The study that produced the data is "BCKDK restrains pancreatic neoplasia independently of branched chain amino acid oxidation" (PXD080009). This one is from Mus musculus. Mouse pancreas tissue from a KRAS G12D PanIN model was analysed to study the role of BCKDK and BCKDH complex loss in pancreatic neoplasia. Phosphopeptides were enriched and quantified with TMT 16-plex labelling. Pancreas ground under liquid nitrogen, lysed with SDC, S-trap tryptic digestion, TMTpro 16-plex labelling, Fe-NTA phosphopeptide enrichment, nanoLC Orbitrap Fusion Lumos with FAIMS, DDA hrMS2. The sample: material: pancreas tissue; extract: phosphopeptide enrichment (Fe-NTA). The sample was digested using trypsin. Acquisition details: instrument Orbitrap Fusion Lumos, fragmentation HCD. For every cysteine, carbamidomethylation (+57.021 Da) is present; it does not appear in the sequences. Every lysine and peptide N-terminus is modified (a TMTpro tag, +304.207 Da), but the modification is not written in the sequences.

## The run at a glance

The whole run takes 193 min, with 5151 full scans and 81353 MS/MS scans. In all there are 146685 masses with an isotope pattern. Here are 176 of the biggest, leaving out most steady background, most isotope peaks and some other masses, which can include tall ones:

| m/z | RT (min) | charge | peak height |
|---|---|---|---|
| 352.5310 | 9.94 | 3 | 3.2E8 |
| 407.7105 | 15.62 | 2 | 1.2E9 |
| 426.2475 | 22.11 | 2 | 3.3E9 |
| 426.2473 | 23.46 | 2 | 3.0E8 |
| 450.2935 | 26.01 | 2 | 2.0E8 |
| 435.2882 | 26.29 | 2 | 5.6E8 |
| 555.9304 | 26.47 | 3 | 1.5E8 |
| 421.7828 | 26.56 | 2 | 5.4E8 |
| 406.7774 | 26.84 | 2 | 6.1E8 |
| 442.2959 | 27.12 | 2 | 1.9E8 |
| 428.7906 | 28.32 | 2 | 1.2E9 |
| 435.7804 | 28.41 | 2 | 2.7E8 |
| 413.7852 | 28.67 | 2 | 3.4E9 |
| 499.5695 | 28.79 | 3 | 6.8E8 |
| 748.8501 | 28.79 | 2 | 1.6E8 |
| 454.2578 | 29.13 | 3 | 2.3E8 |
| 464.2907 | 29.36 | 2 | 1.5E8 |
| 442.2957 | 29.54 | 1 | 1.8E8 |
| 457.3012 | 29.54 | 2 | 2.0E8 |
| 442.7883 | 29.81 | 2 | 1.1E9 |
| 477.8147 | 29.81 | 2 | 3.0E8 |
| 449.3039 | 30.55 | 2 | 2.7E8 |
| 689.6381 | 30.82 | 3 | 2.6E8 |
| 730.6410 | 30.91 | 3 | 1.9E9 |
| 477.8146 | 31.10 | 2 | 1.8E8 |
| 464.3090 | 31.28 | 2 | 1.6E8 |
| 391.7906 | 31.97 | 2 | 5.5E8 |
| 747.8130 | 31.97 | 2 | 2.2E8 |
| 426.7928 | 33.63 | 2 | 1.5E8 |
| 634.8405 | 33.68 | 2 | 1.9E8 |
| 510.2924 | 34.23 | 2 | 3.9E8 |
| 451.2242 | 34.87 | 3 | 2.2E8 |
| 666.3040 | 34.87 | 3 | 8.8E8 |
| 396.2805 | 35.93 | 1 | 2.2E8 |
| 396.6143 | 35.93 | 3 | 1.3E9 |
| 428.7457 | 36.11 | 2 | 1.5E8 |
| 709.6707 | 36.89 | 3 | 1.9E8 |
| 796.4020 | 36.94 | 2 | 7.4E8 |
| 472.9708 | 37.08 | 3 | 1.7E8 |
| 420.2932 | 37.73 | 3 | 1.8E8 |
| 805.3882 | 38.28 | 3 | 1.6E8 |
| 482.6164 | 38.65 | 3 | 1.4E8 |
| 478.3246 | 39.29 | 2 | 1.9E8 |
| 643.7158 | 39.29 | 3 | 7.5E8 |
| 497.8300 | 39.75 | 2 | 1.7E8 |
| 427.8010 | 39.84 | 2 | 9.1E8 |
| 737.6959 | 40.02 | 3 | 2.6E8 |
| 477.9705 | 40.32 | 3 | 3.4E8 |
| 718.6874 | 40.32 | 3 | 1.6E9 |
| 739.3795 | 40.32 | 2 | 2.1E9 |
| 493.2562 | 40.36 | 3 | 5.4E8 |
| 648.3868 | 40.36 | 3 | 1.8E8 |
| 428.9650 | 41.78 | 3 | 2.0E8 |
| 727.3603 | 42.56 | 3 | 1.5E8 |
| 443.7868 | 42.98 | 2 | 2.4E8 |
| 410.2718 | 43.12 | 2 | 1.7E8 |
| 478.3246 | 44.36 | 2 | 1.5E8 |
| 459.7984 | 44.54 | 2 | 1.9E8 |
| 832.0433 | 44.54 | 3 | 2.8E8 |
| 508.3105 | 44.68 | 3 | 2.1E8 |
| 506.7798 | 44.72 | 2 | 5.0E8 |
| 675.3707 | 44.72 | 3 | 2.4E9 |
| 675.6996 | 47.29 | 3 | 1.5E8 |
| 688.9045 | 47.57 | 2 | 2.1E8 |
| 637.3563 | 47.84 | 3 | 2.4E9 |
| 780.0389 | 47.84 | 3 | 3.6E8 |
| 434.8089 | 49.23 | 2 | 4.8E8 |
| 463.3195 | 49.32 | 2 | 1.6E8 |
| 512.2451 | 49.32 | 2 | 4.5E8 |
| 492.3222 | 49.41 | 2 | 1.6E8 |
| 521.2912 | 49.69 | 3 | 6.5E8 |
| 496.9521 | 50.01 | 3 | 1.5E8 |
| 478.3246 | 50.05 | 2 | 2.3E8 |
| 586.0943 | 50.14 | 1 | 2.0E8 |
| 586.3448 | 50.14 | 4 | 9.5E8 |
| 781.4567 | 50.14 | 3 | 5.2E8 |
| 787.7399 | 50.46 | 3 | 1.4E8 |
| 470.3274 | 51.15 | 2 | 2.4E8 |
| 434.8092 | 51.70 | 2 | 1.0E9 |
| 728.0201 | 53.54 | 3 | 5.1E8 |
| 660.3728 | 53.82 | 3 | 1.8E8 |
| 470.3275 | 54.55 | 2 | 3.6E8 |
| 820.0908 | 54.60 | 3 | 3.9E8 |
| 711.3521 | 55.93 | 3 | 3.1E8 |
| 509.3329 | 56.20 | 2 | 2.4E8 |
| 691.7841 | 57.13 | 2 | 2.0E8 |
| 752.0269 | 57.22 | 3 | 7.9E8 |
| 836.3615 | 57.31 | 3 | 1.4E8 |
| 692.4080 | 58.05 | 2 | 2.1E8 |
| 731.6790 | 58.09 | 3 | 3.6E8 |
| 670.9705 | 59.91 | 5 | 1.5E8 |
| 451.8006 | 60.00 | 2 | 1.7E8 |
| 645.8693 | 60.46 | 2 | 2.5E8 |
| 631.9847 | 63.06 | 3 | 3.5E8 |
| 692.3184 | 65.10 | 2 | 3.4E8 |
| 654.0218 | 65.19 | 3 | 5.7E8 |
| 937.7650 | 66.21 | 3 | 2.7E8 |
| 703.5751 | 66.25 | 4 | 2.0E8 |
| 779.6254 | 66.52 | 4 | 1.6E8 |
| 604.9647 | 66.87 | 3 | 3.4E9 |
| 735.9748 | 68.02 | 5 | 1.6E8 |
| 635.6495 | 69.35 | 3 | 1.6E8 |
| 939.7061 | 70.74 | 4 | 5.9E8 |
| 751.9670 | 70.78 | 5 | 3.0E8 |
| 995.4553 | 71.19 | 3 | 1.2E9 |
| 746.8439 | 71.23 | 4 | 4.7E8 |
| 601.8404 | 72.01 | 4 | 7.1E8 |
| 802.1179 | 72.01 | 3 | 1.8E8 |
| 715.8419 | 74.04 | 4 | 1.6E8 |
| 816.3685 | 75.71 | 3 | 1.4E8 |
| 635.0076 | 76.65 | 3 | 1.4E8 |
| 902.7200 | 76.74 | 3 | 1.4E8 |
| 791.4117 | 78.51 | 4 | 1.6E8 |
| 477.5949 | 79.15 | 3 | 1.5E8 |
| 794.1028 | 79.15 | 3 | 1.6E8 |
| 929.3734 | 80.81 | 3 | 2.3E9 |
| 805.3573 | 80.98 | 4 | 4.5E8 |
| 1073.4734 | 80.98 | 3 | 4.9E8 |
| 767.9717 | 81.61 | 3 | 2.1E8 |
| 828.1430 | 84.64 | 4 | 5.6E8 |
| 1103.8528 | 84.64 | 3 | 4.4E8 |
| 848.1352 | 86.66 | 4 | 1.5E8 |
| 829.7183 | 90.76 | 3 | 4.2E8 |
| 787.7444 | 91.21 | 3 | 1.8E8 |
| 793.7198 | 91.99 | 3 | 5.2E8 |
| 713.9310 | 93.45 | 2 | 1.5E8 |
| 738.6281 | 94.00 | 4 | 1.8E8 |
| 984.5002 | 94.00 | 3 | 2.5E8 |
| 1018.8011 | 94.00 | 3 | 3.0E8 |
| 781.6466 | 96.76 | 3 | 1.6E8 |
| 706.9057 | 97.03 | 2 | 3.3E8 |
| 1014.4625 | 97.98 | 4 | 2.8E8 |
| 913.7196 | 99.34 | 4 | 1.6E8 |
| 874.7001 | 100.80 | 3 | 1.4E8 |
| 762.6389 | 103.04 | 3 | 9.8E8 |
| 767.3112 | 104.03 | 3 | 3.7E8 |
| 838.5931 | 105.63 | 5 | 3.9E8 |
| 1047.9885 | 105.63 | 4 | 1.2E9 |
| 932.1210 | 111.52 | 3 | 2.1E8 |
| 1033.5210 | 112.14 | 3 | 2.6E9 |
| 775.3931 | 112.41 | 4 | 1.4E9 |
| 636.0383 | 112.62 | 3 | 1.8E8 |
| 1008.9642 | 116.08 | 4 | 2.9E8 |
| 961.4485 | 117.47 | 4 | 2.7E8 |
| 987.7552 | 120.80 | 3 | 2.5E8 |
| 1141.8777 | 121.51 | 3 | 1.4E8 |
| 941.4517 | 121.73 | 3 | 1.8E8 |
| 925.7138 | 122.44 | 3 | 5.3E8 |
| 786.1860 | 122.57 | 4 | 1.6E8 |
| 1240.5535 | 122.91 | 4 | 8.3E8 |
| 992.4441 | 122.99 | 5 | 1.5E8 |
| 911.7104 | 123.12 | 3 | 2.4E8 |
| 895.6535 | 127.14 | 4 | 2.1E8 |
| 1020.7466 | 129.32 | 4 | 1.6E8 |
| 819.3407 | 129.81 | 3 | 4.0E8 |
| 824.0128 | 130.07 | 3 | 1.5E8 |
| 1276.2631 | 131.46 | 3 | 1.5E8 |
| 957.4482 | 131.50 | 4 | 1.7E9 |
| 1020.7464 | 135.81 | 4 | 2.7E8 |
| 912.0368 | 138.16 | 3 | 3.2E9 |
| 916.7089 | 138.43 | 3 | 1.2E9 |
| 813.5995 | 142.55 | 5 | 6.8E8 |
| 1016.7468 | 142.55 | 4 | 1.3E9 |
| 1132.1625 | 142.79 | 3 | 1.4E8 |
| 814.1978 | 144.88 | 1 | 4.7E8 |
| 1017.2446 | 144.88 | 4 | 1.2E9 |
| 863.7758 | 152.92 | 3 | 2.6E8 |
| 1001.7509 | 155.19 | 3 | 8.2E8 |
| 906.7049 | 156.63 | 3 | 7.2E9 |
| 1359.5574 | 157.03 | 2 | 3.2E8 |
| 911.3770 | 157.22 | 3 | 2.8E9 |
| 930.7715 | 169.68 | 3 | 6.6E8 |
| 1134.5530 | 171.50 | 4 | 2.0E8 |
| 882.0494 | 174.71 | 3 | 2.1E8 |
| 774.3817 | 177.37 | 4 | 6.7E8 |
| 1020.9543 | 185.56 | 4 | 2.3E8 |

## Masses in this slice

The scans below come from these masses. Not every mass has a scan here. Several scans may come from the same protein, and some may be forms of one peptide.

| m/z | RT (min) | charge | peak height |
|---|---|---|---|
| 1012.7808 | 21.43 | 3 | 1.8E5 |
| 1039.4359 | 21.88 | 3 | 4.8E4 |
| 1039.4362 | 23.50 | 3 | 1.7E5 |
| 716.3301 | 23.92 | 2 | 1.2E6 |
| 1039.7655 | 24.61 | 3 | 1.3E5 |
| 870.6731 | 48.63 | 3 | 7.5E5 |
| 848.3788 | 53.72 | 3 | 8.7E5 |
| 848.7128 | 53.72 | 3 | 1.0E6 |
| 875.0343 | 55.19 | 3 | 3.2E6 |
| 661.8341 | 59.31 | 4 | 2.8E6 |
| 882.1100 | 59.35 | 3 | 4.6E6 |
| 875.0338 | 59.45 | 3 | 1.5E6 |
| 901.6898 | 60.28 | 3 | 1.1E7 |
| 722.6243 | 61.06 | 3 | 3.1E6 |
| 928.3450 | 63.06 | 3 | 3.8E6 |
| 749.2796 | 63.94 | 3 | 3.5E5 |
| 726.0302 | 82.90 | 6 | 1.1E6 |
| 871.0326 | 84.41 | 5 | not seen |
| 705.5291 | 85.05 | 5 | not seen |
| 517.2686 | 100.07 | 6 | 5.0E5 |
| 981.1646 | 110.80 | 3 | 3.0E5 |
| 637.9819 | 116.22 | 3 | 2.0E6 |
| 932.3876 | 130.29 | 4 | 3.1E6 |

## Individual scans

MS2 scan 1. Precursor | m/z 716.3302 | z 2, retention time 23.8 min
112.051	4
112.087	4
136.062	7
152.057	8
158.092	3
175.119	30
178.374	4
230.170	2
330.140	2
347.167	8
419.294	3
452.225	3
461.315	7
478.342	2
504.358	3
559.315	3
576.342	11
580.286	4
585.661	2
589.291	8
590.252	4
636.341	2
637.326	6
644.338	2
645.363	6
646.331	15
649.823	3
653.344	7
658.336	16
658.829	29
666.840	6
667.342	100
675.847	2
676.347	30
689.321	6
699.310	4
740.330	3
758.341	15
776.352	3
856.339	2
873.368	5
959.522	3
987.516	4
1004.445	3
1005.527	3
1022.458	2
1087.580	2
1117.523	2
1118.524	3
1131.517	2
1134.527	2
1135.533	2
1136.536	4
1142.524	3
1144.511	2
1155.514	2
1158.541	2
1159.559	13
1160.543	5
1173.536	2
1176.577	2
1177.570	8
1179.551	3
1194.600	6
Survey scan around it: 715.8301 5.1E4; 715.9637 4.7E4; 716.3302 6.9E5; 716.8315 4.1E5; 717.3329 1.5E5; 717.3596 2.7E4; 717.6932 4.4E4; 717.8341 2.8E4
Fragment assignments: 112.087 is immonium R-NH3, 158.092 is y(1)-NH3, 175.119 is y(1), 330.140 is y(3)-NH3, 347.167 is y(3), 461.315 is b(1), 559.315 is b(2)-NH3, 576.342 is b(2), 580.286 is b(9)-H3PO4^2, 590.252 is y(6), 645.363 is b(3)-H3PO4, 667.342 is p-H3PO4^2, 689.321 is y(7), 758.341 is y(8)-H3PO4, 873.368 is y(9)-H3PO4, 987.516 is b(7)-H3PO4, 1142.524 is b(8), 1159.559 is b(9)-H3PO4
What it could be:
1) RDS[Phospho]VGGEGDR (0.99)
From: Acetyl-coenzyme A transporter 1 (Slc33a1, Q99J27)

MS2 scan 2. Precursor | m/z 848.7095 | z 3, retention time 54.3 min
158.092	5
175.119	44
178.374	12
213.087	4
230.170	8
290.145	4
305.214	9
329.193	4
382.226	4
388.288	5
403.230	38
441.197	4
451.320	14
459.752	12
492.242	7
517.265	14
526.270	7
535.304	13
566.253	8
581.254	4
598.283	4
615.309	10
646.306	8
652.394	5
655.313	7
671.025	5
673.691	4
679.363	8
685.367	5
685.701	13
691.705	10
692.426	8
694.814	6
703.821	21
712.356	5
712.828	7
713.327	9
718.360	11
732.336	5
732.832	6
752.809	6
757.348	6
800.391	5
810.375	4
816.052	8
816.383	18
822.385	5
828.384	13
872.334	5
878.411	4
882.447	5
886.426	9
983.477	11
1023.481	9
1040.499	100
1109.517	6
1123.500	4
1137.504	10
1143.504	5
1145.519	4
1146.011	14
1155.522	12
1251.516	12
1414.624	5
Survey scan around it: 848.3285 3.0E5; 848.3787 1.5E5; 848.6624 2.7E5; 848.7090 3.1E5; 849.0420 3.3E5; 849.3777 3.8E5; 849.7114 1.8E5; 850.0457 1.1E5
Fragment assignments: 158.092 is y(1)-NH3, 175.119 is y(1), 213.087 is internal PD, 290.145 is y(2), 305.214 is tag ion, 403.230 is y(3), 441.197 is internal PDLD, 459.752 is b(6)-H3PO4^2, 492.242 is y(9)^2, 517.265 is b(7)-H3PO4^2, 535.304 is b(2), 566.253 is b(7)^2, 581.254 is internal PPSSPD, 598.283 is y(5)-NH3, 615.309 is y(5), 646.306 is b(9)-H3PO4^2, 703.821 is b(10)-H3PO4^2, 732.336 is b(11)-H3PO4^2, 732.832 is b(11)-H3PO4^2 iso1, 752.809 is b(10)^2, 816.052 is p-H3PO4^3, 816.383 is p-H3PO4^3 iso1, 886.426 is y(8), 983.477 is y(9), 1023.481 is y(10)-NH3, 1040.499 is y(10), 1155.522 is y(11)
What it could be:
1) TEARS[Phospho]SDEEN[Deamidated]GPPSSPDLDR (0.90)
From: Proline-rich AKT1 substrate 1 (Akt1s1, Q9D1F4)

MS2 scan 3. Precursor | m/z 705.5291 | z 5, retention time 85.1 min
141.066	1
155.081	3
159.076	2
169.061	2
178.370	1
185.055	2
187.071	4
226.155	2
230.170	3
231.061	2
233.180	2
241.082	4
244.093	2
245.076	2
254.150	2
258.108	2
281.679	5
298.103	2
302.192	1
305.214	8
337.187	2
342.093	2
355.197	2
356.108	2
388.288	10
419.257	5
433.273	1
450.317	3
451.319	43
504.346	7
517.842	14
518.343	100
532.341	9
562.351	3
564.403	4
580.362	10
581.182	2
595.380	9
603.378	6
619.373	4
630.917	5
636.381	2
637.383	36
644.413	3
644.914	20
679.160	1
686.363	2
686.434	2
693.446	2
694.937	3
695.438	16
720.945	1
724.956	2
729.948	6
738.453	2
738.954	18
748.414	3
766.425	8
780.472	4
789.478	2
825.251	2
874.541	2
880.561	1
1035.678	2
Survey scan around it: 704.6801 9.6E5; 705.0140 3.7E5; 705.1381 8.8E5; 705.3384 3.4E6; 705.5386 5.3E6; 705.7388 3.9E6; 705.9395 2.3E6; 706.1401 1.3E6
Fragment assignments: 155.081 is internal PG, 159.076 is internal EG-CO, 169.061 is internal EG-H2O, 187.071 is internal EG, 231.061 is internal DD, 244.093 is internal DQ, 245.076 is internal ED, 254.150 is internal PGV, 258.108 is internal QE, 281.679 is y(2)-H2O^2, 305.214 is tag ion, 355.197 is internal PGVT, 419.257 is b(1), 451.319 is y(1), 504.346 is a(2), 518.343 is b(4)^2, 532.341 is b(2), 562.351 is y(2)-H2O, 580.362 is y(2), 595.380 is b(6)^2, 603.378 is b(3), 619.373 is y(3)-H2O, 637.383 is y(3), 644.914 is b(7)^2, 686.434 is b(8)-H2O^2, 695.438 is b(8)^2, 729.948 is b(9)-H2O^2, 738.954 is b(9)^2, 748.414 is y(4)-H2O, 766.425 is y(4), 780.472 is b(10)-H2O^2, 789.478 is b(10)^2, 1035.678 is b(4)
What it could be:
1) NLAKPGVTSTS[Phospho]DS[Phospho]EDEDDQEGEK (0.25)
2) NLAKPGVTS[Phospho]TSDS[Phospho]EDEDDQEGEK (0.20)
3) NLAKPGVTS[Phospho]TS[Phospho]DSEDEDDQEGEK (0.15)
4) NLAKPGVTST[Phospho]SDS[Phospho]EDEDDQEGEK (0.10)
5) something unlisted (0.30)
From: PC4 and SFRS1-interacting protein (Psip1, Q99JF8), if the peptide is right

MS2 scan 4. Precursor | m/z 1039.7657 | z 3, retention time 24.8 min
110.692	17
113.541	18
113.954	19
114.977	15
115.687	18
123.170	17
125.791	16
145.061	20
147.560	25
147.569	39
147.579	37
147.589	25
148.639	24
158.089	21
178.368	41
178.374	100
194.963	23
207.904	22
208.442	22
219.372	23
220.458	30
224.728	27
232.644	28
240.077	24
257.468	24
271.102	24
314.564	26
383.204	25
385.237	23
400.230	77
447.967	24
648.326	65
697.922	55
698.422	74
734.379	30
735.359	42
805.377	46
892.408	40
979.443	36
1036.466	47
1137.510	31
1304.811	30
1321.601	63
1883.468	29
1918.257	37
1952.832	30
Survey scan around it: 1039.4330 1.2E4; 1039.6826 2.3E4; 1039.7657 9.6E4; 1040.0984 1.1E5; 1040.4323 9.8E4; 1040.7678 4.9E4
Fragment assignments: 383.204 is y(4)-NH3, 400.230 is y(4), 648.326 is b(5), 735.359 is b(6), 805.377 is y(9), 892.408 is y(10), 979.443 is y(11), 1036.466 is y(12), 1137.510 is y(13), 1321.601 is y(15)
What it could be:
1) GGGGN[Deamidated]SS[Phospho]SSGSGSGSGSGSPSTGSSGSSSSPGAR (0.90)
From: Aspartyl/asparaginyl beta-hydroxylase (Asph, Q8BSY0)

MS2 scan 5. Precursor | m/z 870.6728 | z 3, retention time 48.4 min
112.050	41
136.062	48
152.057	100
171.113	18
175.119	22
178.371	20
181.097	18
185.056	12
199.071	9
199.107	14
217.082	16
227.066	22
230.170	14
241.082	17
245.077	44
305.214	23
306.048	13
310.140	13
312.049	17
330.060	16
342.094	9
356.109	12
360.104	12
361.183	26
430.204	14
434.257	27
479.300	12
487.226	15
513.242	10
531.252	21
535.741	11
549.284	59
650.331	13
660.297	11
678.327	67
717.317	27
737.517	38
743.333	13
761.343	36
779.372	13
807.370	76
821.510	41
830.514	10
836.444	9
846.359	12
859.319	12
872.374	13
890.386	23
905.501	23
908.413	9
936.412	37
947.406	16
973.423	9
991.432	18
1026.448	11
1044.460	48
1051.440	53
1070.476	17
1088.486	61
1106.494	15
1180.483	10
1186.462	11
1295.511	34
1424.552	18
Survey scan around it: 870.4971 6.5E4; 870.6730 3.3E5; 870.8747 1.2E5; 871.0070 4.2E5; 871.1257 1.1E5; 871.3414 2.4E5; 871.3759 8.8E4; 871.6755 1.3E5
Fragment assignments: 171.113 is internal PT-CO, 175.119 is y(1), 181.097 is y(3)^2, 199.107 is internal PT, 217.082 is internal DE-CO, 227.066 is internal DE-H2O, 245.077 is internal DE, 305.214 is tag ion, 342.094 is internal DED-H2O, 360.104 is internal DED, 361.183 is y(3), 430.204 is y(4)-H3PO4, 434.257 is b(1), 531.252 is y(5)-H3PO4, 549.284 is b(2), 650.331 is a(3), 660.297 is y(6)-H3PO4, 678.327 is b(3), 761.343 is y(7)-H3PO4, 779.372 is a(4), 807.370 is b(4), 859.319 is y(7), 890.386 is y(8)-H3PO4, 908.413 is a(5), 936.412 is b(5), 991.432 is y(9)-H3PO4, 1051.440 is b(6), 1088.486 is y(10)-H3PO4, 1180.483 is b(7), 1186.462 is y(10), 1295.511 is b(8), 1424.552 is b(9)
What it could be:
1) EDEEEDEDEPTETETS[Phospho]GER (0.95)
From: Proline-rich AKT1 substrate 1 (Akt1s1, Q9D1F4)

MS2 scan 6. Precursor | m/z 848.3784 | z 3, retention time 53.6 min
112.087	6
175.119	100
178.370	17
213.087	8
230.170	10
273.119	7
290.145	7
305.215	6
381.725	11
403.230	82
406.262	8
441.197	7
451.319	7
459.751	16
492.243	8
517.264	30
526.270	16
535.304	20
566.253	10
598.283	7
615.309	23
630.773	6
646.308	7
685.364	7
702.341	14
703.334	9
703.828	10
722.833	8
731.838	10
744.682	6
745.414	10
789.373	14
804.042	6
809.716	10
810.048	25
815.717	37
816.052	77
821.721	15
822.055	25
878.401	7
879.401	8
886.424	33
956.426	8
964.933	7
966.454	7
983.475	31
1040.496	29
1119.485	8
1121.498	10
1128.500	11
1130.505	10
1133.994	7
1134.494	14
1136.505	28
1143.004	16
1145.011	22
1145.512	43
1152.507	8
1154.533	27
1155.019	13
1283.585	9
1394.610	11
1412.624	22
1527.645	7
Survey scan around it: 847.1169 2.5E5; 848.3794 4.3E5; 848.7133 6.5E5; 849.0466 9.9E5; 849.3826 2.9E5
Against scan 2, this peptide measures about 0.99 Da lighter. Recurring here: scan 2's y(1), y(2), y(3), y(5), y(8), y(9), y(9)^2 and y(10). Moved by the same mass: scan 2's y(11) to 1154.533.
Fragment assignments: 112.087 is immonium R-NH3, 175.119 is y(1), 213.087 is internal PD, 273.119 is y(2)-NH3, 290.145 is y(2), 305.215 is tag ion, 381.725 is b(4)^2, 403.230 is y(3), 406.262 is b(1), 441.197 is internal PDLD, 459.751 is b(6)-H3PO4^2, 492.243 is y(9)^2, 517.264 is b(7)-H3PO4^2, 535.304 is b(2), 566.253 is b(7)^2, 598.283 is y(5)-NH3, 615.309 is y(5), 630.773 is b(8)^2, 646.308 is b(9)-H3PO4^2, 702.341 is y(6), 703.334 is b(10)-H3PO4^2, 731.838 is b(11)-H3PO4^2, 745.414 is b(4)-NH3, 789.373 is y(7), 815.717 is p-H3PO4^3, 816.052 is p-H3PO4^3 iso1, 886.424 is y(8), 966.454 is y(9)-NH3, 983.475 is y(9), 1040.496 is y(10), 1154.533 is y(11), 1283.585 is y(12), 1394.610 is y(13)-H2O, 1412.624 is y(13), 1527.645 is y(14)
What it could be:
1) TEARSS[Phospho]DEENGPPSSPDLDR (0.60)
2) TEARS[Phospho]SDEENGPPSSPDLDR (0.40)
From: Proline-rich AKT1 substrate 1 (Akt1s1, Q9D1F4)

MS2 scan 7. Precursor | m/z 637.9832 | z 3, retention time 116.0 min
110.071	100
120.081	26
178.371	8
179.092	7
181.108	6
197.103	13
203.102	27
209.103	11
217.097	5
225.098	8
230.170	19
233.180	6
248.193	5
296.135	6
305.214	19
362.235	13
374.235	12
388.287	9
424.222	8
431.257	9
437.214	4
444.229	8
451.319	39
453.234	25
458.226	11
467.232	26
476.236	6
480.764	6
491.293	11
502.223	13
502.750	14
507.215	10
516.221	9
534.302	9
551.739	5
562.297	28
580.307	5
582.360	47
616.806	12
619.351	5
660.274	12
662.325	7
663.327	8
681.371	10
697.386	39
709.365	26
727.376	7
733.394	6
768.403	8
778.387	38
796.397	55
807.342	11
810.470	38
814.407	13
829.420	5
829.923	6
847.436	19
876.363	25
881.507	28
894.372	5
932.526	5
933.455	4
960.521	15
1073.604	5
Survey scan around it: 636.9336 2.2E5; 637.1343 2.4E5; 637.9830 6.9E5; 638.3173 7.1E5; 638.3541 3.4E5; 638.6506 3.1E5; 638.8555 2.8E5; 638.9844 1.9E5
Fragment assignments: 110.071 is immonium H, 120.081 is immonium F, 181.108 is internal HA-CO, 197.103 is internal SH-CO, 209.103 is internal HA, 225.098 is internal SH, 296.135 is internal SHA, 305.214 is tag ion, 431.257 is b(2)-H3PO4, 437.214 is internal HALD, 451.319 is y(1), 467.232 is b(6)-H3PO4^2, 502.750 is b(7)-H3PO4^2, 507.215 is b(6)-H2O^2, 516.221 is b(6)^2, 551.739 is b(7)^2, 562.297 is b(3)-H3PO4, 582.360 is y(2), 616.806 is b(9)-H3PO4^2, 660.274 is b(3), 697.386 is y(3), 709.365 is b(4)-H3PO4, 796.397 is b(5)-H3PO4, 807.342 is b(4), 810.470 is y(4), 876.363 is b(5)-H2O, 881.507 is y(5), 894.372 is b(5), 933.455 is b(6)-H3PO4
What it could be:
1) S[Phospho]GMFSHALDMK (0.99)
From: Acetyl-coenzyme A transporter 1 (Slc33a1, Q99J27)

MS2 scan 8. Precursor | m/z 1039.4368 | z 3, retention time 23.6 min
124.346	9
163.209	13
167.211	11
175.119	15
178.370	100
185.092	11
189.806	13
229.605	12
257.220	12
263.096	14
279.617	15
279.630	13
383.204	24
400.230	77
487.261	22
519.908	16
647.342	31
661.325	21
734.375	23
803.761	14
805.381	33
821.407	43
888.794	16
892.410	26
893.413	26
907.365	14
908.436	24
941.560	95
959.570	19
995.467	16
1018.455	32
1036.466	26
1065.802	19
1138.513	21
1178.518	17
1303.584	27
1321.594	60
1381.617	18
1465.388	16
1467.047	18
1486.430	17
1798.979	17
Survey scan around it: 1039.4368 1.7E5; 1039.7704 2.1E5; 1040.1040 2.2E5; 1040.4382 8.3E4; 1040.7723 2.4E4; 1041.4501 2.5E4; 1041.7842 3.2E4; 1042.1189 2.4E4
Fragment assignments: 175.119 is y(1), 185.092 is internal PS, 383.204 is y(4)-NH3, 400.230 is y(4), 487.261 is y(5), 647.342 is b(5), 661.325 is y(7), 734.375 is b(6), 805.381 is y(9), 821.407 is b(7), 892.410 is y(10), 893.413 is y(10) iso1, 908.436 is b(8), 995.467 is b(9), 1018.455 is y(12)-H2O, 1036.466 is y(12), 1303.584 is y(15)-H2O, 1321.594 is y(15)
What it could be:
1) GGGGNSSSSGSGSGSGSGS[Phospho]PSTGSSGSSSSPGAR (0.45)
2) GGGGNSSSSGS[Phospho]GSGSGSGSPSTGSSGSSSSPGAR (0.15)
3) GGGGNSSSSGSGSGS[Phospho]GSGSPSTGSSGSSSSPGAR (0.10)
4) GGGGNSSSSGSGS[Phospho]GSGSGSPSTGSSGSSSSPGAR (0.10)
5) something unlisted (0.20)
From: Aspartyl/asparaginyl beta-hydroxylase (Asph, Q8BSY0), if the peptide is right

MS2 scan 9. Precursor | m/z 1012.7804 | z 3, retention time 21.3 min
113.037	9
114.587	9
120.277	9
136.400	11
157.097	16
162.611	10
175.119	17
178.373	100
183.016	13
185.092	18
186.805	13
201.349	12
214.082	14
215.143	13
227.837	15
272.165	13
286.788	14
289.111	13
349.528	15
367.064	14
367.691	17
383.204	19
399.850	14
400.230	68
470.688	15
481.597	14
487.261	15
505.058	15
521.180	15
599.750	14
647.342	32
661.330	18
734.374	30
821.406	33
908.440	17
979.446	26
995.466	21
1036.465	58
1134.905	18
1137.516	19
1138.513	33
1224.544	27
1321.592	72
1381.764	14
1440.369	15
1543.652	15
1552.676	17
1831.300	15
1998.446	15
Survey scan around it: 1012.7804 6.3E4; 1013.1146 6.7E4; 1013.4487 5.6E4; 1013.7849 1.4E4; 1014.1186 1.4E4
Relative to scan 4, this peptide measures about 80.96 Da lighter. The peaks in common include that scan's y(4), y(11), y(12), y(13) and y(15).
Fragment assignments: 157.097 is internal SP-CO, 175.119 is y(1), 185.092 is internal SP, 289.111 is internal NSS, 383.204 is y(4)-NH3, 400.230 is y(4), 487.261 is y(5), 647.342 is b(5), 661.330 is y(7), 734.374 is b(6), 821.406 is b(7), 908.440 is b(8), 979.446 is y(11), 995.466 is b(9), 1036.465 is y(12), 1137.516 is y(13), 1224.544 is y(14), 1321.592 is y(15), 1552.676 is y(18)
What it could be:
1) GGGGNSSSSGSGSGSGSGSPSTGSSGSSSSPGAR (0.90)
From: Aspartyl/asparaginyl beta-hydroxylase (Asph, Q8BSY0)

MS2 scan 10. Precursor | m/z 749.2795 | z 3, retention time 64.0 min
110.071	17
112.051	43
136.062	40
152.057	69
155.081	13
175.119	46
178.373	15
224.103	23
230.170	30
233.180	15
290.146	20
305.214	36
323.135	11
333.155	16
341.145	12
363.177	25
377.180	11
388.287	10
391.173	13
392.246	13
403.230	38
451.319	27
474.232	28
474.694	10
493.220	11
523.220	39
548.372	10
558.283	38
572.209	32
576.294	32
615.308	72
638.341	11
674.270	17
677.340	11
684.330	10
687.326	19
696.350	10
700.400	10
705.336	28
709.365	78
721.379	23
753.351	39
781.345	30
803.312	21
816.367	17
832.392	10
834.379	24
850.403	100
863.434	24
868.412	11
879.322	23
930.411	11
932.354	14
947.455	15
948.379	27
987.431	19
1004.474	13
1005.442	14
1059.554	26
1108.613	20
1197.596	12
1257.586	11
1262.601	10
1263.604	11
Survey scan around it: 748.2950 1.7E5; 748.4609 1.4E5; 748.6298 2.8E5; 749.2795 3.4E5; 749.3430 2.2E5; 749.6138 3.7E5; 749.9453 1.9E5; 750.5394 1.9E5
Relative to scan 2, this peptide measures about 298.29 Da lighter. Shared peaks include scan 2's y(1), y(2), y(3) and y(5).
Fragment assignments: 175.119 is y(1), 290.146 is y(2), 305.214 is tag ion, 392.246 is b(1), 403.230 is y(3), 474.694 is y(8)-H3PO4^2, 523.220 is y(9)-H3PO4^2, 572.209 is y(9)^2, 576.294 is b(3)-H3PO4, 615.308 is y(5), 674.270 is b(3), 684.330 is y(6)-H3PO4, 705.336 is b(4)-H3PO4, 803.312 is b(4), 834.379 is b(5)-H3PO4, 932.354 is b(5), 948.379 is y(8)-H3PO4, 1005.442 is b(7)-H3PO4
What it could be:
1) SS[Phospho]DEENGPPS[Phospho]S[Phospho]PDLDR (0.98)
From: Proline-rich AKT1 substrate 1 (Akt1s1, Q9D1F4)

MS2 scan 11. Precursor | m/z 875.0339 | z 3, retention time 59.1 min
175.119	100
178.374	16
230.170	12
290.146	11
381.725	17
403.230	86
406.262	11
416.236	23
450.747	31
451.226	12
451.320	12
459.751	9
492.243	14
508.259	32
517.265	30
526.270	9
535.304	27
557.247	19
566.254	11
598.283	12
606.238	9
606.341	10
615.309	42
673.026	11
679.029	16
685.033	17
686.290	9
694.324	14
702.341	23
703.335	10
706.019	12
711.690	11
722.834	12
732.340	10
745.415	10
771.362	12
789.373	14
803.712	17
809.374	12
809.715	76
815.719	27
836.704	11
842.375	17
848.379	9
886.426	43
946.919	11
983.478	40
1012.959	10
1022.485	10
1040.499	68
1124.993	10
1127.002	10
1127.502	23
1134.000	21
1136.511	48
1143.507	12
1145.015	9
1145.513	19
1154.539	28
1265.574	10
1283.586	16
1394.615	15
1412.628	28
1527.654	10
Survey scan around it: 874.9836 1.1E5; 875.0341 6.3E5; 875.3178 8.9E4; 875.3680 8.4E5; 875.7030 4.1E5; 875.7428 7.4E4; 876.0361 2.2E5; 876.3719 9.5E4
Against scan 2, the neutral mass is about 78.97 Da heavier. The peaks in common include scan 2's y(1), y(2), y(3), y(5), y(8), y(9), y(9)^2 and y(10).
Fragment assignments: 175.119 is y(1), 290.146 is y(2), 381.725 is b(4)^2, 403.230 is y(3), 406.262 is b(1), 416.236 is b(5)-H3PO4^2, 492.243 is y(9)^2, 535.304 is b(2), 557.247 is b(7)-H3PO4^2, 598.283 is y(5)-NH3, 606.238 is b(7)^2, 606.341 is b(3), 615.309 is y(5), 686.290 is b(9)-H3PO4^2, 702.341 is y(6), 745.415 is b(4)-NH3, 771.362 is y(7)-H2O, 789.373 is y(7), 842.375 is p-H3PO4^3, 886.426 is y(8), 983.478 is y(9), 1022.485 is y(10)-H2O, 1040.499 is y(10), 1154.539 is y(11), 1265.574 is y(12)-H2O, 1283.586 is y(12), 1394.615 is y(13)-H2O, 1412.628 is y(13), 1527.654 is y(14)
What it could be:
1) TEARS[Phospho]S[Phospho]DEENGPPSSPDLDR (0.99)
From: Proline-rich AKT1 substrate 1 (Akt1s1, Q9D1F4)

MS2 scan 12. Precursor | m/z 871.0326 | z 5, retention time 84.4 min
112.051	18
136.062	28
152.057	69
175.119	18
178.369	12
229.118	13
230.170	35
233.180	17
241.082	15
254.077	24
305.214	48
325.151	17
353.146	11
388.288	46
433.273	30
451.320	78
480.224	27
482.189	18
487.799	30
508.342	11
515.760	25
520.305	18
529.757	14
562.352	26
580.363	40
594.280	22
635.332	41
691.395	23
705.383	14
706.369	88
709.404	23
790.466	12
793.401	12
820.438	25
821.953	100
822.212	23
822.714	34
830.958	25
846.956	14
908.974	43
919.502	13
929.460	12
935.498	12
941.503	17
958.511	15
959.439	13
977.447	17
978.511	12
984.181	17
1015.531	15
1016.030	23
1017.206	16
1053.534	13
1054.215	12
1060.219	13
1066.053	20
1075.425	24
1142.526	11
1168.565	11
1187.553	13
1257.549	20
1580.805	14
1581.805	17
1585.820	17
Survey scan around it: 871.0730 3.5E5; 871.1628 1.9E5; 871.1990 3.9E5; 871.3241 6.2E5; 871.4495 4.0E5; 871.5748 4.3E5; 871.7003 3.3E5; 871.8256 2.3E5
Fragment assignments: 305.214 is tag ion, 433.273 is b(1), 451.320 is y(1), 520.305 is b(2), 562.352 is y(2)-H2O, 580.363 is y(2), 691.395 is y(3)-H2O, 705.383 is b(4), 709.404 is y(3), 790.466 is internal VEEK, 820.438 is y(4)-NH3, 908.974 is y(10)^2, 958.511 is y(11)^2, 984.181 is y(17)^3, 1015.531 is y(12)^2, 1016.030 is y(12)^2 iso1, 1017.206 is y(18)^3, 1053.534 is y(6), 1060.219 is y(19)^3, 1066.053 is y(13)^2, 1168.565 is y(7), 1580.805 is y(19)-H2O^2
What it could be:
1) QSNAS[Phospho]SDVEVEEKETNVSKEDTDQEEK (0.50)
2) QSNASS[Phospho]DVEVEEKETNVSKEDTDQEEK (0.40)
3) QSNASSDVEVEEKET[Phospho]NVSKEDTDQEEK (0.05)
From: PC4 and SFRS1-interacting protein (Psip1, Q99JF8)

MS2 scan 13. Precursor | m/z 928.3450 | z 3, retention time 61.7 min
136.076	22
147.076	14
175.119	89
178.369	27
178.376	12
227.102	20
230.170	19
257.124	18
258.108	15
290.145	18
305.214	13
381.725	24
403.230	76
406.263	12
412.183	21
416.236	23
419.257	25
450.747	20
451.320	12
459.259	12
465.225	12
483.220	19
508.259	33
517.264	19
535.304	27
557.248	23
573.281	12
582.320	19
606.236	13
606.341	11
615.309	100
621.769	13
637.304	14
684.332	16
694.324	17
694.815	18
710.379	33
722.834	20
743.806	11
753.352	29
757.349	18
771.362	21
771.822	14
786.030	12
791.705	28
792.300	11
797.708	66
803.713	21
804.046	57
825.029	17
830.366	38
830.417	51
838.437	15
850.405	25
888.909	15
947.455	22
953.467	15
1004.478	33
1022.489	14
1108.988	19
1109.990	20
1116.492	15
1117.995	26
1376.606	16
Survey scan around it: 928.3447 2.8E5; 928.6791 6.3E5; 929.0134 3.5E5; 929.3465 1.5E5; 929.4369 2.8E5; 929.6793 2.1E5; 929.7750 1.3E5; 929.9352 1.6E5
Against scan 11, the neutral mass is about 159.93 Da heavier. The peaks in common include that scan's b(2), b(3), b(4)^2, b(7)^2, y(1), y(2), y(3) and y(5).
Fragment assignments: 175.119 is y(1), 290.145 is y(2), 305.214 is tag ion, 381.725 is b(4)^2, 403.230 is y(3), 406.263 is b(1), 416.236 is b(5)-H3PO4^2, 465.225 is b(5)^2, 535.304 is b(2), 557.248 is b(7)-H3PO4^2, 606.236 is b(7)^2, 606.341 is b(3), 615.309 is y(5), 621.769 is b(8)-H3PO4^2, 684.332 is y(6)-H3PO4, 771.822 is b(11)-H3PO4^2, 792.300 is b(10)^2
What it could be:
1) TEARS[Phospho]S[Phospho]DEENGPPS[Phospho]S[Phospho]PDLDR (0.99)
From: Proline-rich AKT1 substrate 1 (Akt1s1, Q9D1F4)

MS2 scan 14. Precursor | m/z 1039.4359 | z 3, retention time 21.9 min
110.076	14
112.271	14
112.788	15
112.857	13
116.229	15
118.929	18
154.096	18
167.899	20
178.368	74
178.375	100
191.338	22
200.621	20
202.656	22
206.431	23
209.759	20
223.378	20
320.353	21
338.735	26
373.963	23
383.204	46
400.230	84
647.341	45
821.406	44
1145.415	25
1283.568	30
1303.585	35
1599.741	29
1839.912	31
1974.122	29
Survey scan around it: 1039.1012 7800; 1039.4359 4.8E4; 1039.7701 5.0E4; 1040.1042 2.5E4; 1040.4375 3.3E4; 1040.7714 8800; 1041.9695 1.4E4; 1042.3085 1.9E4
Fragment assignments: 200.621 is y(4)^2, 383.204 is y(4)-NH3, 400.230 is y(4), 647.341 is b(5), 821.406 is b(7), 1283.568 is b(13), 1303.585 is y(15)-H3PO4
What it could be:
1) GGGGNSSSSGSGSGSGSGSPSTGSSGSSSS[Phospho]PGAR (0.20)
2) GGGGNSSSSGSGSGSGSGSPSTGSSGSS[Phospho]SSPGAR (0.05)
3) GGGGNSSSSGSGSGSGSGSPSTGSSGS[Phospho]SSSPGAR (0.05)
4) GGGGNSSSSGSGSGSGSGSPSTGSS[Phospho]GSSSSPGAR (0.05)
5) something unlisted (0.65)
From: Aspartyl/asparaginyl beta-hydroxylase (Asph, Q8BSY0), if the peptide is right

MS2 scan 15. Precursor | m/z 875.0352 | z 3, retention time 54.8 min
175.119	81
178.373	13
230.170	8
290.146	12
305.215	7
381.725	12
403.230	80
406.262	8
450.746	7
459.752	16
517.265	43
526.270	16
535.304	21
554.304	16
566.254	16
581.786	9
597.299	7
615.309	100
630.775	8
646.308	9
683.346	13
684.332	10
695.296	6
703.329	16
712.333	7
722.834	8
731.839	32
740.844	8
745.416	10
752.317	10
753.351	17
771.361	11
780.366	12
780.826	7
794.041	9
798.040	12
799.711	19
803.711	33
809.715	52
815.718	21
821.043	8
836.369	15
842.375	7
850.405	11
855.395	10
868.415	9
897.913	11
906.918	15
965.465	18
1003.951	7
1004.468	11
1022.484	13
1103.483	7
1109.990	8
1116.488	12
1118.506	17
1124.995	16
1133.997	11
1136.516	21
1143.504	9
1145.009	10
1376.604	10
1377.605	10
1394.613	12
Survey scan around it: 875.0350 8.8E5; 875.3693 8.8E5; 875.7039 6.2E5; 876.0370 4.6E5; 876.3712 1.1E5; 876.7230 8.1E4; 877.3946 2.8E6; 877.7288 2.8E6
The same precursor as scan 11, but 4 min earlier. A modification may sit on another residue here, which would move the fragments between the two sites. Recurring here: scan 11's b(1), b(2), b(4)^2, y(1), y(2), y(3) and y(5).
Fragment assignments: 175.119 is y(1), 290.146 is y(2), 305.215 is tag ion, 381.725 is b(4)^2, 403.230 is y(3), 406.262 is b(1), 459.752 is b(6)-H3PO4^2, 517.265 is b(7)-H3PO4^2, 535.304 is b(2), 566.254 is b(7)^2, 581.786 is b(8)-H3PO4^2, 597.299 is y(5)-H2O, 615.309 is y(5), 630.775 is b(8)^2, 646.308 is b(9)-H3PO4^2, 684.332 is y(6)-H3PO4, 695.296 is b(9)^2, 703.329 is b(10)-H3PO4^2, 731.839 is b(11)-H3PO4^2, 745.416 is b(4)-NH3, 752.317 is b(10)^2, 771.361 is y(7)-H3PO4, 780.366 is b(12)-H3PO4^2, 780.826 is b(11)^2, 842.375 is p-H3PO4^3, 868.415 is y(8)-H3PO4, 965.465 is y(9)-H3PO4, 1022.484 is y(10)-H3PO4, 1394.613 is y(13)-H3PO4
What it could be:
1) TEARSS[Phospho]DEENGPPSS[Phospho]PDLDR (0.65)
2) TEARS[Phospho]SDEENGPPSS[Phospho]PDLDR (0.30)
From: Proline-rich AKT1 substrate 1 (Akt1s1, Q9D1F4)

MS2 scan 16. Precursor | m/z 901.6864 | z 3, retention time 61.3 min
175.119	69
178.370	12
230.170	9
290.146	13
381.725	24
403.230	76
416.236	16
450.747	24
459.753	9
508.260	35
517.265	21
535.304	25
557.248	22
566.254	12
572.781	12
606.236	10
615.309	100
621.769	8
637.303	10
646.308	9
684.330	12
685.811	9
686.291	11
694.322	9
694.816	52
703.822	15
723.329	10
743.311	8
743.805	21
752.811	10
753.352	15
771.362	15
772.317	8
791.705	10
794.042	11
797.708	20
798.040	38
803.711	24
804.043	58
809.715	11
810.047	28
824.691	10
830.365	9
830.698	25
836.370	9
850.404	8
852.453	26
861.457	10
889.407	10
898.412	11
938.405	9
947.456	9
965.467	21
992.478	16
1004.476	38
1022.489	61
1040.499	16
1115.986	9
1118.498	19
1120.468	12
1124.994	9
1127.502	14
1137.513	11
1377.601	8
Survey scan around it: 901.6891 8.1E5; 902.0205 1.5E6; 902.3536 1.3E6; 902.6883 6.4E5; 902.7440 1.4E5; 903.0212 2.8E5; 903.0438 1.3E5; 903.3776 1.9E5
Against scan 11, this peptide measures about 79.96 Da heavier. Shared peaks include scan 11's b(2), b(4)^2, b(7)^2, y(1), y(2), y(3) and y(5). Moved by the same mass: scan 11's y(10) to 1120.468.
Fragment assignments: 175.119 is y(1), 290.146 is y(2), 381.725 is b(4)^2, 403.230 is y(3), 416.236 is b(5)-H3PO4^2, 535.304 is b(2), 557.248 is b(7)-H3PO4^2, 606.236 is b(7)^2, 615.309 is y(5), 621.769 is b(8)-H3PO4^2, 684.330 is y(6)-H3PO4, 686.291 is b(9)-H3PO4^2, 743.311 is b(10)-H3PO4^2, 771.362 is y(7)-H3PO4, 965.467 is y(9)-H3PO4, 1022.489 is y(10)-H3PO4, 1120.468 is y(10)
What it could be:
1) TEARS[Phospho]S[Phospho]DEENGPPSS[Phospho]PDLDR (0.95)
From: Proline-rich AKT1 substrate 1 (Akt1s1, Q9D1F4)

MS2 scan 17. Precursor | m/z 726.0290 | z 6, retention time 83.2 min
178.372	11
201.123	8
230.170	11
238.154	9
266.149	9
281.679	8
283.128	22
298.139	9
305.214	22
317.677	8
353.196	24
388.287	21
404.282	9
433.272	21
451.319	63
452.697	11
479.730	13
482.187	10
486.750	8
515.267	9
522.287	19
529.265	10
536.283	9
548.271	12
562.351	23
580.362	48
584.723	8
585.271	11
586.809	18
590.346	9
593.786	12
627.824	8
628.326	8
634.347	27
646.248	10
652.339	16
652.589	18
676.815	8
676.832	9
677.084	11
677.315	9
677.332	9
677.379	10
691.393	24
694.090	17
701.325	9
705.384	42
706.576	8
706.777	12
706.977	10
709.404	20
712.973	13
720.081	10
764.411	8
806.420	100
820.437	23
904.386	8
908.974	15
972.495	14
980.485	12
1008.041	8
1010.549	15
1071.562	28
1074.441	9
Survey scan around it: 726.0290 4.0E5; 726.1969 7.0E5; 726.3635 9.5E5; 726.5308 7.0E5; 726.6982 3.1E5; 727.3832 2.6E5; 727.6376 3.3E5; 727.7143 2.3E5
Fragment assignments: 281.679 is y(2)-H2O^2, 305.214 is tag ion, 433.272 is b(1), 451.319 is y(1), 562.351 is y(2)-H2O, 580.362 is y(2), 634.347 is b(3), 677.379 is internal KED, 691.393 is y(3)-H2O, 705.384 is b(4), 709.404 is y(3), 764.411 is internal SKED, 820.437 is y(4)-NH3, 908.974 is y(10)^2, 1074.441 is b(7)
What it could be:
1) QSNAS[Phospho]SDVEVEEKETNVSKEDTDQEEK (0.45)
2) QSNASS[Phospho]DVEVEEKETNVSKEDTDQEEK (0.45)
From: PC4 and SFRS1-interacting protein (Psip1, Q99JF8)

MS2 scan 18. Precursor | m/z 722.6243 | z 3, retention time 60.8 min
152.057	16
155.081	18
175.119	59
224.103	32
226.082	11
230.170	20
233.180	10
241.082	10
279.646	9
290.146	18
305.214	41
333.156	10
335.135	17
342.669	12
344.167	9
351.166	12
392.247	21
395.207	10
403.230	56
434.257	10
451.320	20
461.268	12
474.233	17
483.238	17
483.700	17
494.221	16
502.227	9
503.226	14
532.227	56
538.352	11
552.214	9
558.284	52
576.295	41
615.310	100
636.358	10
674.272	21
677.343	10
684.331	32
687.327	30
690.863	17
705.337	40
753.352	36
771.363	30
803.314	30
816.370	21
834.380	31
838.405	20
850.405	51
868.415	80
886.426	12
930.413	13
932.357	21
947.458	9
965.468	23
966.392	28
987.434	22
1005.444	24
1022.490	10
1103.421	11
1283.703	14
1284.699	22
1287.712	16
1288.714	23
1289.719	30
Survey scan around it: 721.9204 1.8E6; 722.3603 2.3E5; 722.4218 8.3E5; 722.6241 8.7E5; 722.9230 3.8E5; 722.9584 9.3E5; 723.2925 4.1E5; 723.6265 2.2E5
Against scan 10, this peptide measures about 79.97 Da lighter. Shared peaks include that scan's b(1), b(3), b(4), b(5), y(1), y(2), y(3) and y(5). Moved by the same mass, divided by the ion's charge: that scan's y(9)^2 to 532.227.
Fragment assignments: 155.081 is internal GP, 175.119 is y(1), 290.146 is y(2), 305.214 is tag ion, 342.669 is y(6)-H3PO4^2, 392.247 is b(1), 403.230 is y(3), 461.268 is b(2)-H3PO4, 483.238 is y(9)-H3PO4^2, 483.700 is y(8)^2, 532.227 is y(9)^2, 576.295 is b(3)-H3PO4, 615.310 is y(5), 674.272 is b(3), 684.331 is y(6)-H3PO4, 705.337 is b(4)-H3PO4, 771.363 is y(7)-H3PO4, 803.314 is b(4), 834.380 is b(5)-H3PO4, 868.415 is y(8)-H3PO4, 932.357 is b(5), 965.468 is y(9)-H3PO4, 966.392 is y(8), 1005.444 is b(7)-H3PO4, 1022.490 is y(10)-H3PO4, 1103.421 is b(7)
What it could be:
1) SS[Phospho]DEENGPPSS[Phospho]PDLDR (0.95)
From: Proline-rich AKT1 substrate 1 (Akt1s1, Q9D1F4)

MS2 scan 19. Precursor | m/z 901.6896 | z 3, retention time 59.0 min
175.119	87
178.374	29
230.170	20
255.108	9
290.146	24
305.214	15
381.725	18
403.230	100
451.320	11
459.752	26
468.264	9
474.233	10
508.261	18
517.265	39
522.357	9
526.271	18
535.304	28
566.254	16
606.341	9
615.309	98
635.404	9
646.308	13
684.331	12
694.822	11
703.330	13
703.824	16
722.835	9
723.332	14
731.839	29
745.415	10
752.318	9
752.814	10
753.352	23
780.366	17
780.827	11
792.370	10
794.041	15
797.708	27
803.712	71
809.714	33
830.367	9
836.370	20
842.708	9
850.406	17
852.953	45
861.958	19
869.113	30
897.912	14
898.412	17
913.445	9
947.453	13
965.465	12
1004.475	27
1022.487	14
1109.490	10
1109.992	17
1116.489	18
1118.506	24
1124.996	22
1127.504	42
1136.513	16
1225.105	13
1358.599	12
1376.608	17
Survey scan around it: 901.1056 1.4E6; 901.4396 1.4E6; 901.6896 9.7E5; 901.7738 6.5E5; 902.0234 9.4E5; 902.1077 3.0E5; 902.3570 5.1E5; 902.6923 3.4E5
The same precursor as scan 16, but 2 min earlier. A modification may sit on another residue here, which would move the fragments between the two sites. The peaks in common include scan 16's b(2), b(4)^2, y(1), y(2), y(3) and y(5).
Fragment assignments: 175.119 is y(1), 290.146 is y(2), 305.214 is tag ion, 381.725 is b(4)^2, 403.230 is y(3), 459.752 is b(6)-H3PO4^2, 517.265 is b(7)-H3PO4^2, 535.304 is b(2), 566.254 is b(7)^2, 606.341 is b(3), 615.309 is y(5), 646.308 is b(9)-H3PO4^2, 684.331 is y(6)-H3PO4, 703.330 is b(10)-H3PO4^2, 731.839 is b(11)-H3PO4^2, 745.415 is b(4)-NH3, 752.318 is b(10)^2, 752.814 is b(10)^2 iso1, 780.366 is b(12)-H3PO4^2, 780.827 is b(11)^2
What it could be:
1) TEARSS[Phospho]DEENGPPS[Phospho]S[Phospho]PDLDR (0.70)
2) TEARS[Phospho]SDEENGPPS[Phospho]S[Phospho]PDLDR (0.30)
From: Proline-rich AKT1 substrate 1 (Akt1s1, Q9D1F4)

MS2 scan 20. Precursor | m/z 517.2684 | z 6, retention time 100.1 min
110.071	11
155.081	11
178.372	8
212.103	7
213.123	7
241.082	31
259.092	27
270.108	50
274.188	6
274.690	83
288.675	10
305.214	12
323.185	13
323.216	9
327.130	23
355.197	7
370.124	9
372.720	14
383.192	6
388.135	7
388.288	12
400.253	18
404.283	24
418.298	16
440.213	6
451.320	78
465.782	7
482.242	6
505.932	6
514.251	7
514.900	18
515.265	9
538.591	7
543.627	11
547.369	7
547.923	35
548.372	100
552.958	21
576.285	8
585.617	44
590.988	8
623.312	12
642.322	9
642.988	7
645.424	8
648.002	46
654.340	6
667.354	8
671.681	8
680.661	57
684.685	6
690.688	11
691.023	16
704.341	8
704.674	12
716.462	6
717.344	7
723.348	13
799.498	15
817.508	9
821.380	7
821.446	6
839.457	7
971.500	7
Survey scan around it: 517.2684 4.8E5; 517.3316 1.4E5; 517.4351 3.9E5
Fragment assignments: 155.081 is internal GP, 212.103 is internal GPG, 270.108 is internal PGD, 274.690 is y(2)^2, 288.675 is b(2)^2, 305.214 is tag ion, 323.185 is b(3)-H3PO4^2, 327.130 is internal GPGD, 372.720 is b(4)-H3PO4^2, 383.192 is internal PGDL, 451.320 is y(1), 465.782 is y(6)^2, 514.900 is b(11)^3, 547.923 is b(12)^3, 548.372 is y(2), 585.617 is b(13)^3, 623.312 is b(14)^3, 642.322 is b(15)^3, 680.661 is b(16)^3, 704.341 is b(17)^3, 704.674 is b(17)^3 iso1, 723.348 is b(18)^3, 821.380 is b(12)^2, 971.500 is b(16)-H3PO4^2
What it could be:
1) RDS[Phospho]VGGEGDREVLLGDAGPGDLPK isolated at M+1 (0.99)
From: Acetyl-coenzyme A transporter 1 (Slc33a1, Q99J27)

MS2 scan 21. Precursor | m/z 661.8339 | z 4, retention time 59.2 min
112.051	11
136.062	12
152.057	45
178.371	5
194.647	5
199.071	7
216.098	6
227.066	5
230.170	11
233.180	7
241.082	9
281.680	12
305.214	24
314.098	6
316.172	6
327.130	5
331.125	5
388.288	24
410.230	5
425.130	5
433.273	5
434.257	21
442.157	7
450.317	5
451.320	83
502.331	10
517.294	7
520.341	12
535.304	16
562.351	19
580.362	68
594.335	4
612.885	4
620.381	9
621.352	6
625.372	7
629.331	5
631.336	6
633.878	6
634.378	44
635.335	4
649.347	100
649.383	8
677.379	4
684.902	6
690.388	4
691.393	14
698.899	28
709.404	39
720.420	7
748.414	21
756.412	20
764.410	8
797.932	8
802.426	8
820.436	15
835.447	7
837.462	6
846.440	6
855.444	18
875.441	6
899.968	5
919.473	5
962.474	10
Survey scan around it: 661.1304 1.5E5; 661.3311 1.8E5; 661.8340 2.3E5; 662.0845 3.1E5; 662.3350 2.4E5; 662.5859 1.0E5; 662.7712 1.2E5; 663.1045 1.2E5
Fragment assignments: 216.098 is internal TN, 281.680 is y(2)-H2O^2, 305.214 is tag ion, 410.230 is y(4)-H2O^2, 434.257 is b(1), 451.320 is y(1), 502.331 is internal SK-H2O, 517.294 is b(2)-H2O, 520.341 is internal SK, 535.304 is b(2), 562.351 is y(2)-H2O, 580.362 is y(2), 621.352 is a(3), 625.372 is b(6)-H2O^2, 631.336 is b(3)-H2O, 634.378 is b(6)^2, 649.347 is b(3), 649.383 is internal SKE, 677.379 is internal KED, 690.388 is b(7)-NH3^2, 691.393 is y(3)-H2O, 698.899 is b(7)^2, 709.404 is y(3), 720.420 is a(4), 748.414 is b(4), 756.412 is b(8)^2, 764.410 is internal SKED, 797.932 is b(9)-H3PO4^2, 820.436 is y(4)-NH3, 835.447 is b(5), 837.462 is y(4), 855.444 is b(10)-H3PO4^2, 899.968 is y(10)-H3PO4^2, 919.473 is b(11)-H3PO4^2
What it could be:
1) ETNVSKEDT[Phospho]DQEEK (0.99)
From: PC4 and SFRS1-interacting protein (Psip1, Q99JF8)

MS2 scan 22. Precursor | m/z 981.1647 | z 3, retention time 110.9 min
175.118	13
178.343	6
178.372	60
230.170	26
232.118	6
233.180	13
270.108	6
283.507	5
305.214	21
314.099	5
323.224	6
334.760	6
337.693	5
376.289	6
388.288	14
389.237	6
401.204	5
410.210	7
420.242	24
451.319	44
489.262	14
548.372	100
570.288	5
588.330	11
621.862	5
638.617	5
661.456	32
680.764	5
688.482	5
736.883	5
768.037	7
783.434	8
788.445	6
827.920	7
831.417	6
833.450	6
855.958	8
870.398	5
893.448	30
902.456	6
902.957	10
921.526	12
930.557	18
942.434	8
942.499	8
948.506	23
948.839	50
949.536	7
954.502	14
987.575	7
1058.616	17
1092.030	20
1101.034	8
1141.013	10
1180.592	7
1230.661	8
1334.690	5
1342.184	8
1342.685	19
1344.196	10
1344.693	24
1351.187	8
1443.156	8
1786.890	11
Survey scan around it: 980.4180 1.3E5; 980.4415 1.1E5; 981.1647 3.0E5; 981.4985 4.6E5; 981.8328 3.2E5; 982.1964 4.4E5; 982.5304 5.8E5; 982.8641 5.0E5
Fragment assignments: 270.108 is internal PGD, 305.214 is tag ion, 420.242 is b(1), 451.319 is y(1), 489.262 is b(2)-H3PO4, 548.372 is y(2), 588.330 is b(3)-H3PO4, 661.456 is y(3), 831.417 is b(6)-H3PO4, 893.448 is b(15)-H3PO4^2, 930.557 is y(6), 942.434 is b(15)^2, 948.506 is p-H3PO4^3, 948.839 is p-H3PO4^3 iso1, 987.575 is y(7), 1058.616 is y(8), 1092.030 is b(20)-H3PO4^2, 1141.013 is b(20)^2, 1230.661 is y(10)
What it could be:
1) DS[Phospho]VGGEGDREVLLGDAGPGDLPK (0.99)
From: Acetyl-coenzyme A transporter 1 (Slc33a1, Q99J27)

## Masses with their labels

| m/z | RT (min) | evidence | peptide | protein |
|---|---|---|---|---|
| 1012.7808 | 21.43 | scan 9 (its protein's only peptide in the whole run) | GGGGNSSSSGSGSGSGSGSPSTGSSGSSSSPGAR | Asph (rests on one peptide) |
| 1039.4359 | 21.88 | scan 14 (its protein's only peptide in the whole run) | GGGGNSSSSGSGSGSGSGSPSTGSSGSSSS[Phospho]PGAR (only a guess) | Asph, if the peptide is right (rests on one peptide) |
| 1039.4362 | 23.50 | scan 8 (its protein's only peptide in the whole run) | GGGGNSSSSGSGSGSGSGS[Phospho]PSTGSSGSSSSPGAR (only a guess) | Asph, if the peptide is right (rests on one peptide) |
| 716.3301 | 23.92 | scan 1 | RDS[Phospho]VGGEGDR | Slc33a1 |
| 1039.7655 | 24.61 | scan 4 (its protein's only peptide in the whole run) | GGGGN[Deamidated]SS[Phospho]SSGSGSGSGSGSPSTGSSGSSSSPGAR | Asph (rests on one peptide) |
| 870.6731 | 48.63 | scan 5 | EDEEEDEDEPTETETS[Phospho]GER | Akt1s1 |
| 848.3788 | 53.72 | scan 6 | TEARSS[Phospho]DEENGPPSSPDLDR (site uncertain) | Akt1s1 |
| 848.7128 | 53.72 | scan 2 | TEARS[Phospho]SDEEN[Deamidated]GPPSSPDLDR | Akt1s1 |
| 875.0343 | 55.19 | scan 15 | TEARSS[Phospho]DEENGPPSS[Phospho]PDLDR (site uncertain) | Akt1s1 |
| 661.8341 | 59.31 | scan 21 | ETNVSKEDT[Phospho]DQEEK | Psip1 |
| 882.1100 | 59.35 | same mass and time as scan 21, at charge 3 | ETNVSKEDT[Phospho]DQEEK | Psip1 |
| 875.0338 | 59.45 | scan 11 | TEARS[Phospho]S[Phospho]DEENGPPSSPDLDR | Akt1s1 |
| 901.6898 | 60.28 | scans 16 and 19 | TEARS[Phospho]S[Phospho]DEENGPPSS[Phospho]PDLDR | Akt1s1 |
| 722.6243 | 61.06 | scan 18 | SS[Phospho]DEENGPPSS[Phospho]PDLDR | Akt1s1 |
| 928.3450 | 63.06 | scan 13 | TEARS[Phospho]S[Phospho]DEENGPPS[Phospho]S[Phospho]PDLDR | Akt1s1 |
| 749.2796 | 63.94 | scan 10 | SS[Phospho]DEENGPPS[Phospho]S[Phospho]PDLDR | Akt1s1 |
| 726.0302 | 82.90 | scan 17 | QSNAS[Phospho]SDVEVEEKETNVSKEDTDQEEK (site uncertain) | Psip1 |
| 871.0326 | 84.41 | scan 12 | QSNAS[Phospho]SDVEVEEKETNVSKEDTDQEEK (site uncertain) | Psip1 |
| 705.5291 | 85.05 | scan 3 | NLAKPGVTSTS[Phospho]DS[Phospho]EDEDDQEGEK (only a guess) | Psip1, if the peptide is right |
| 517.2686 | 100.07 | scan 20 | RDS[Phospho]VGGEGDREVLLGDAGPGDLPK isolated at M+1 | Slc33a1 |
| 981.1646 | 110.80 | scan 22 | DS[Phospho]VGGEGDREVLLGDAGPGDLPK | Slc33a1 |
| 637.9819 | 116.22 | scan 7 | S[Phospho]GMFSHALDMK | Slc33a1 |
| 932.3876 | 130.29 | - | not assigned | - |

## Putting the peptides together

- Scans 1, 7, 20 and 22: 4 peptides of Acetyl-coenzyme A transporter 1 (Slc33a1, Q99J27). These scans cover residues 16-26 and 40-63 of its 550 residues.
- Scans 2, 5, 6, 10, 11, 13, 15, 16, 18 and 19: 3 peptides of Proline-rich AKT1 substrate 1 (Akt1s1, Q9D1F4). These scans cover residues 102-120 and 199-218 of its 257 residues.
- Scans 12, 17 and 21: 2 peptides of PC4 and SFRS1-interacting protein (Psip1, Q99JF8). These scans cover residues 101-127 of its 528 residues. Scan 3 may belong here too.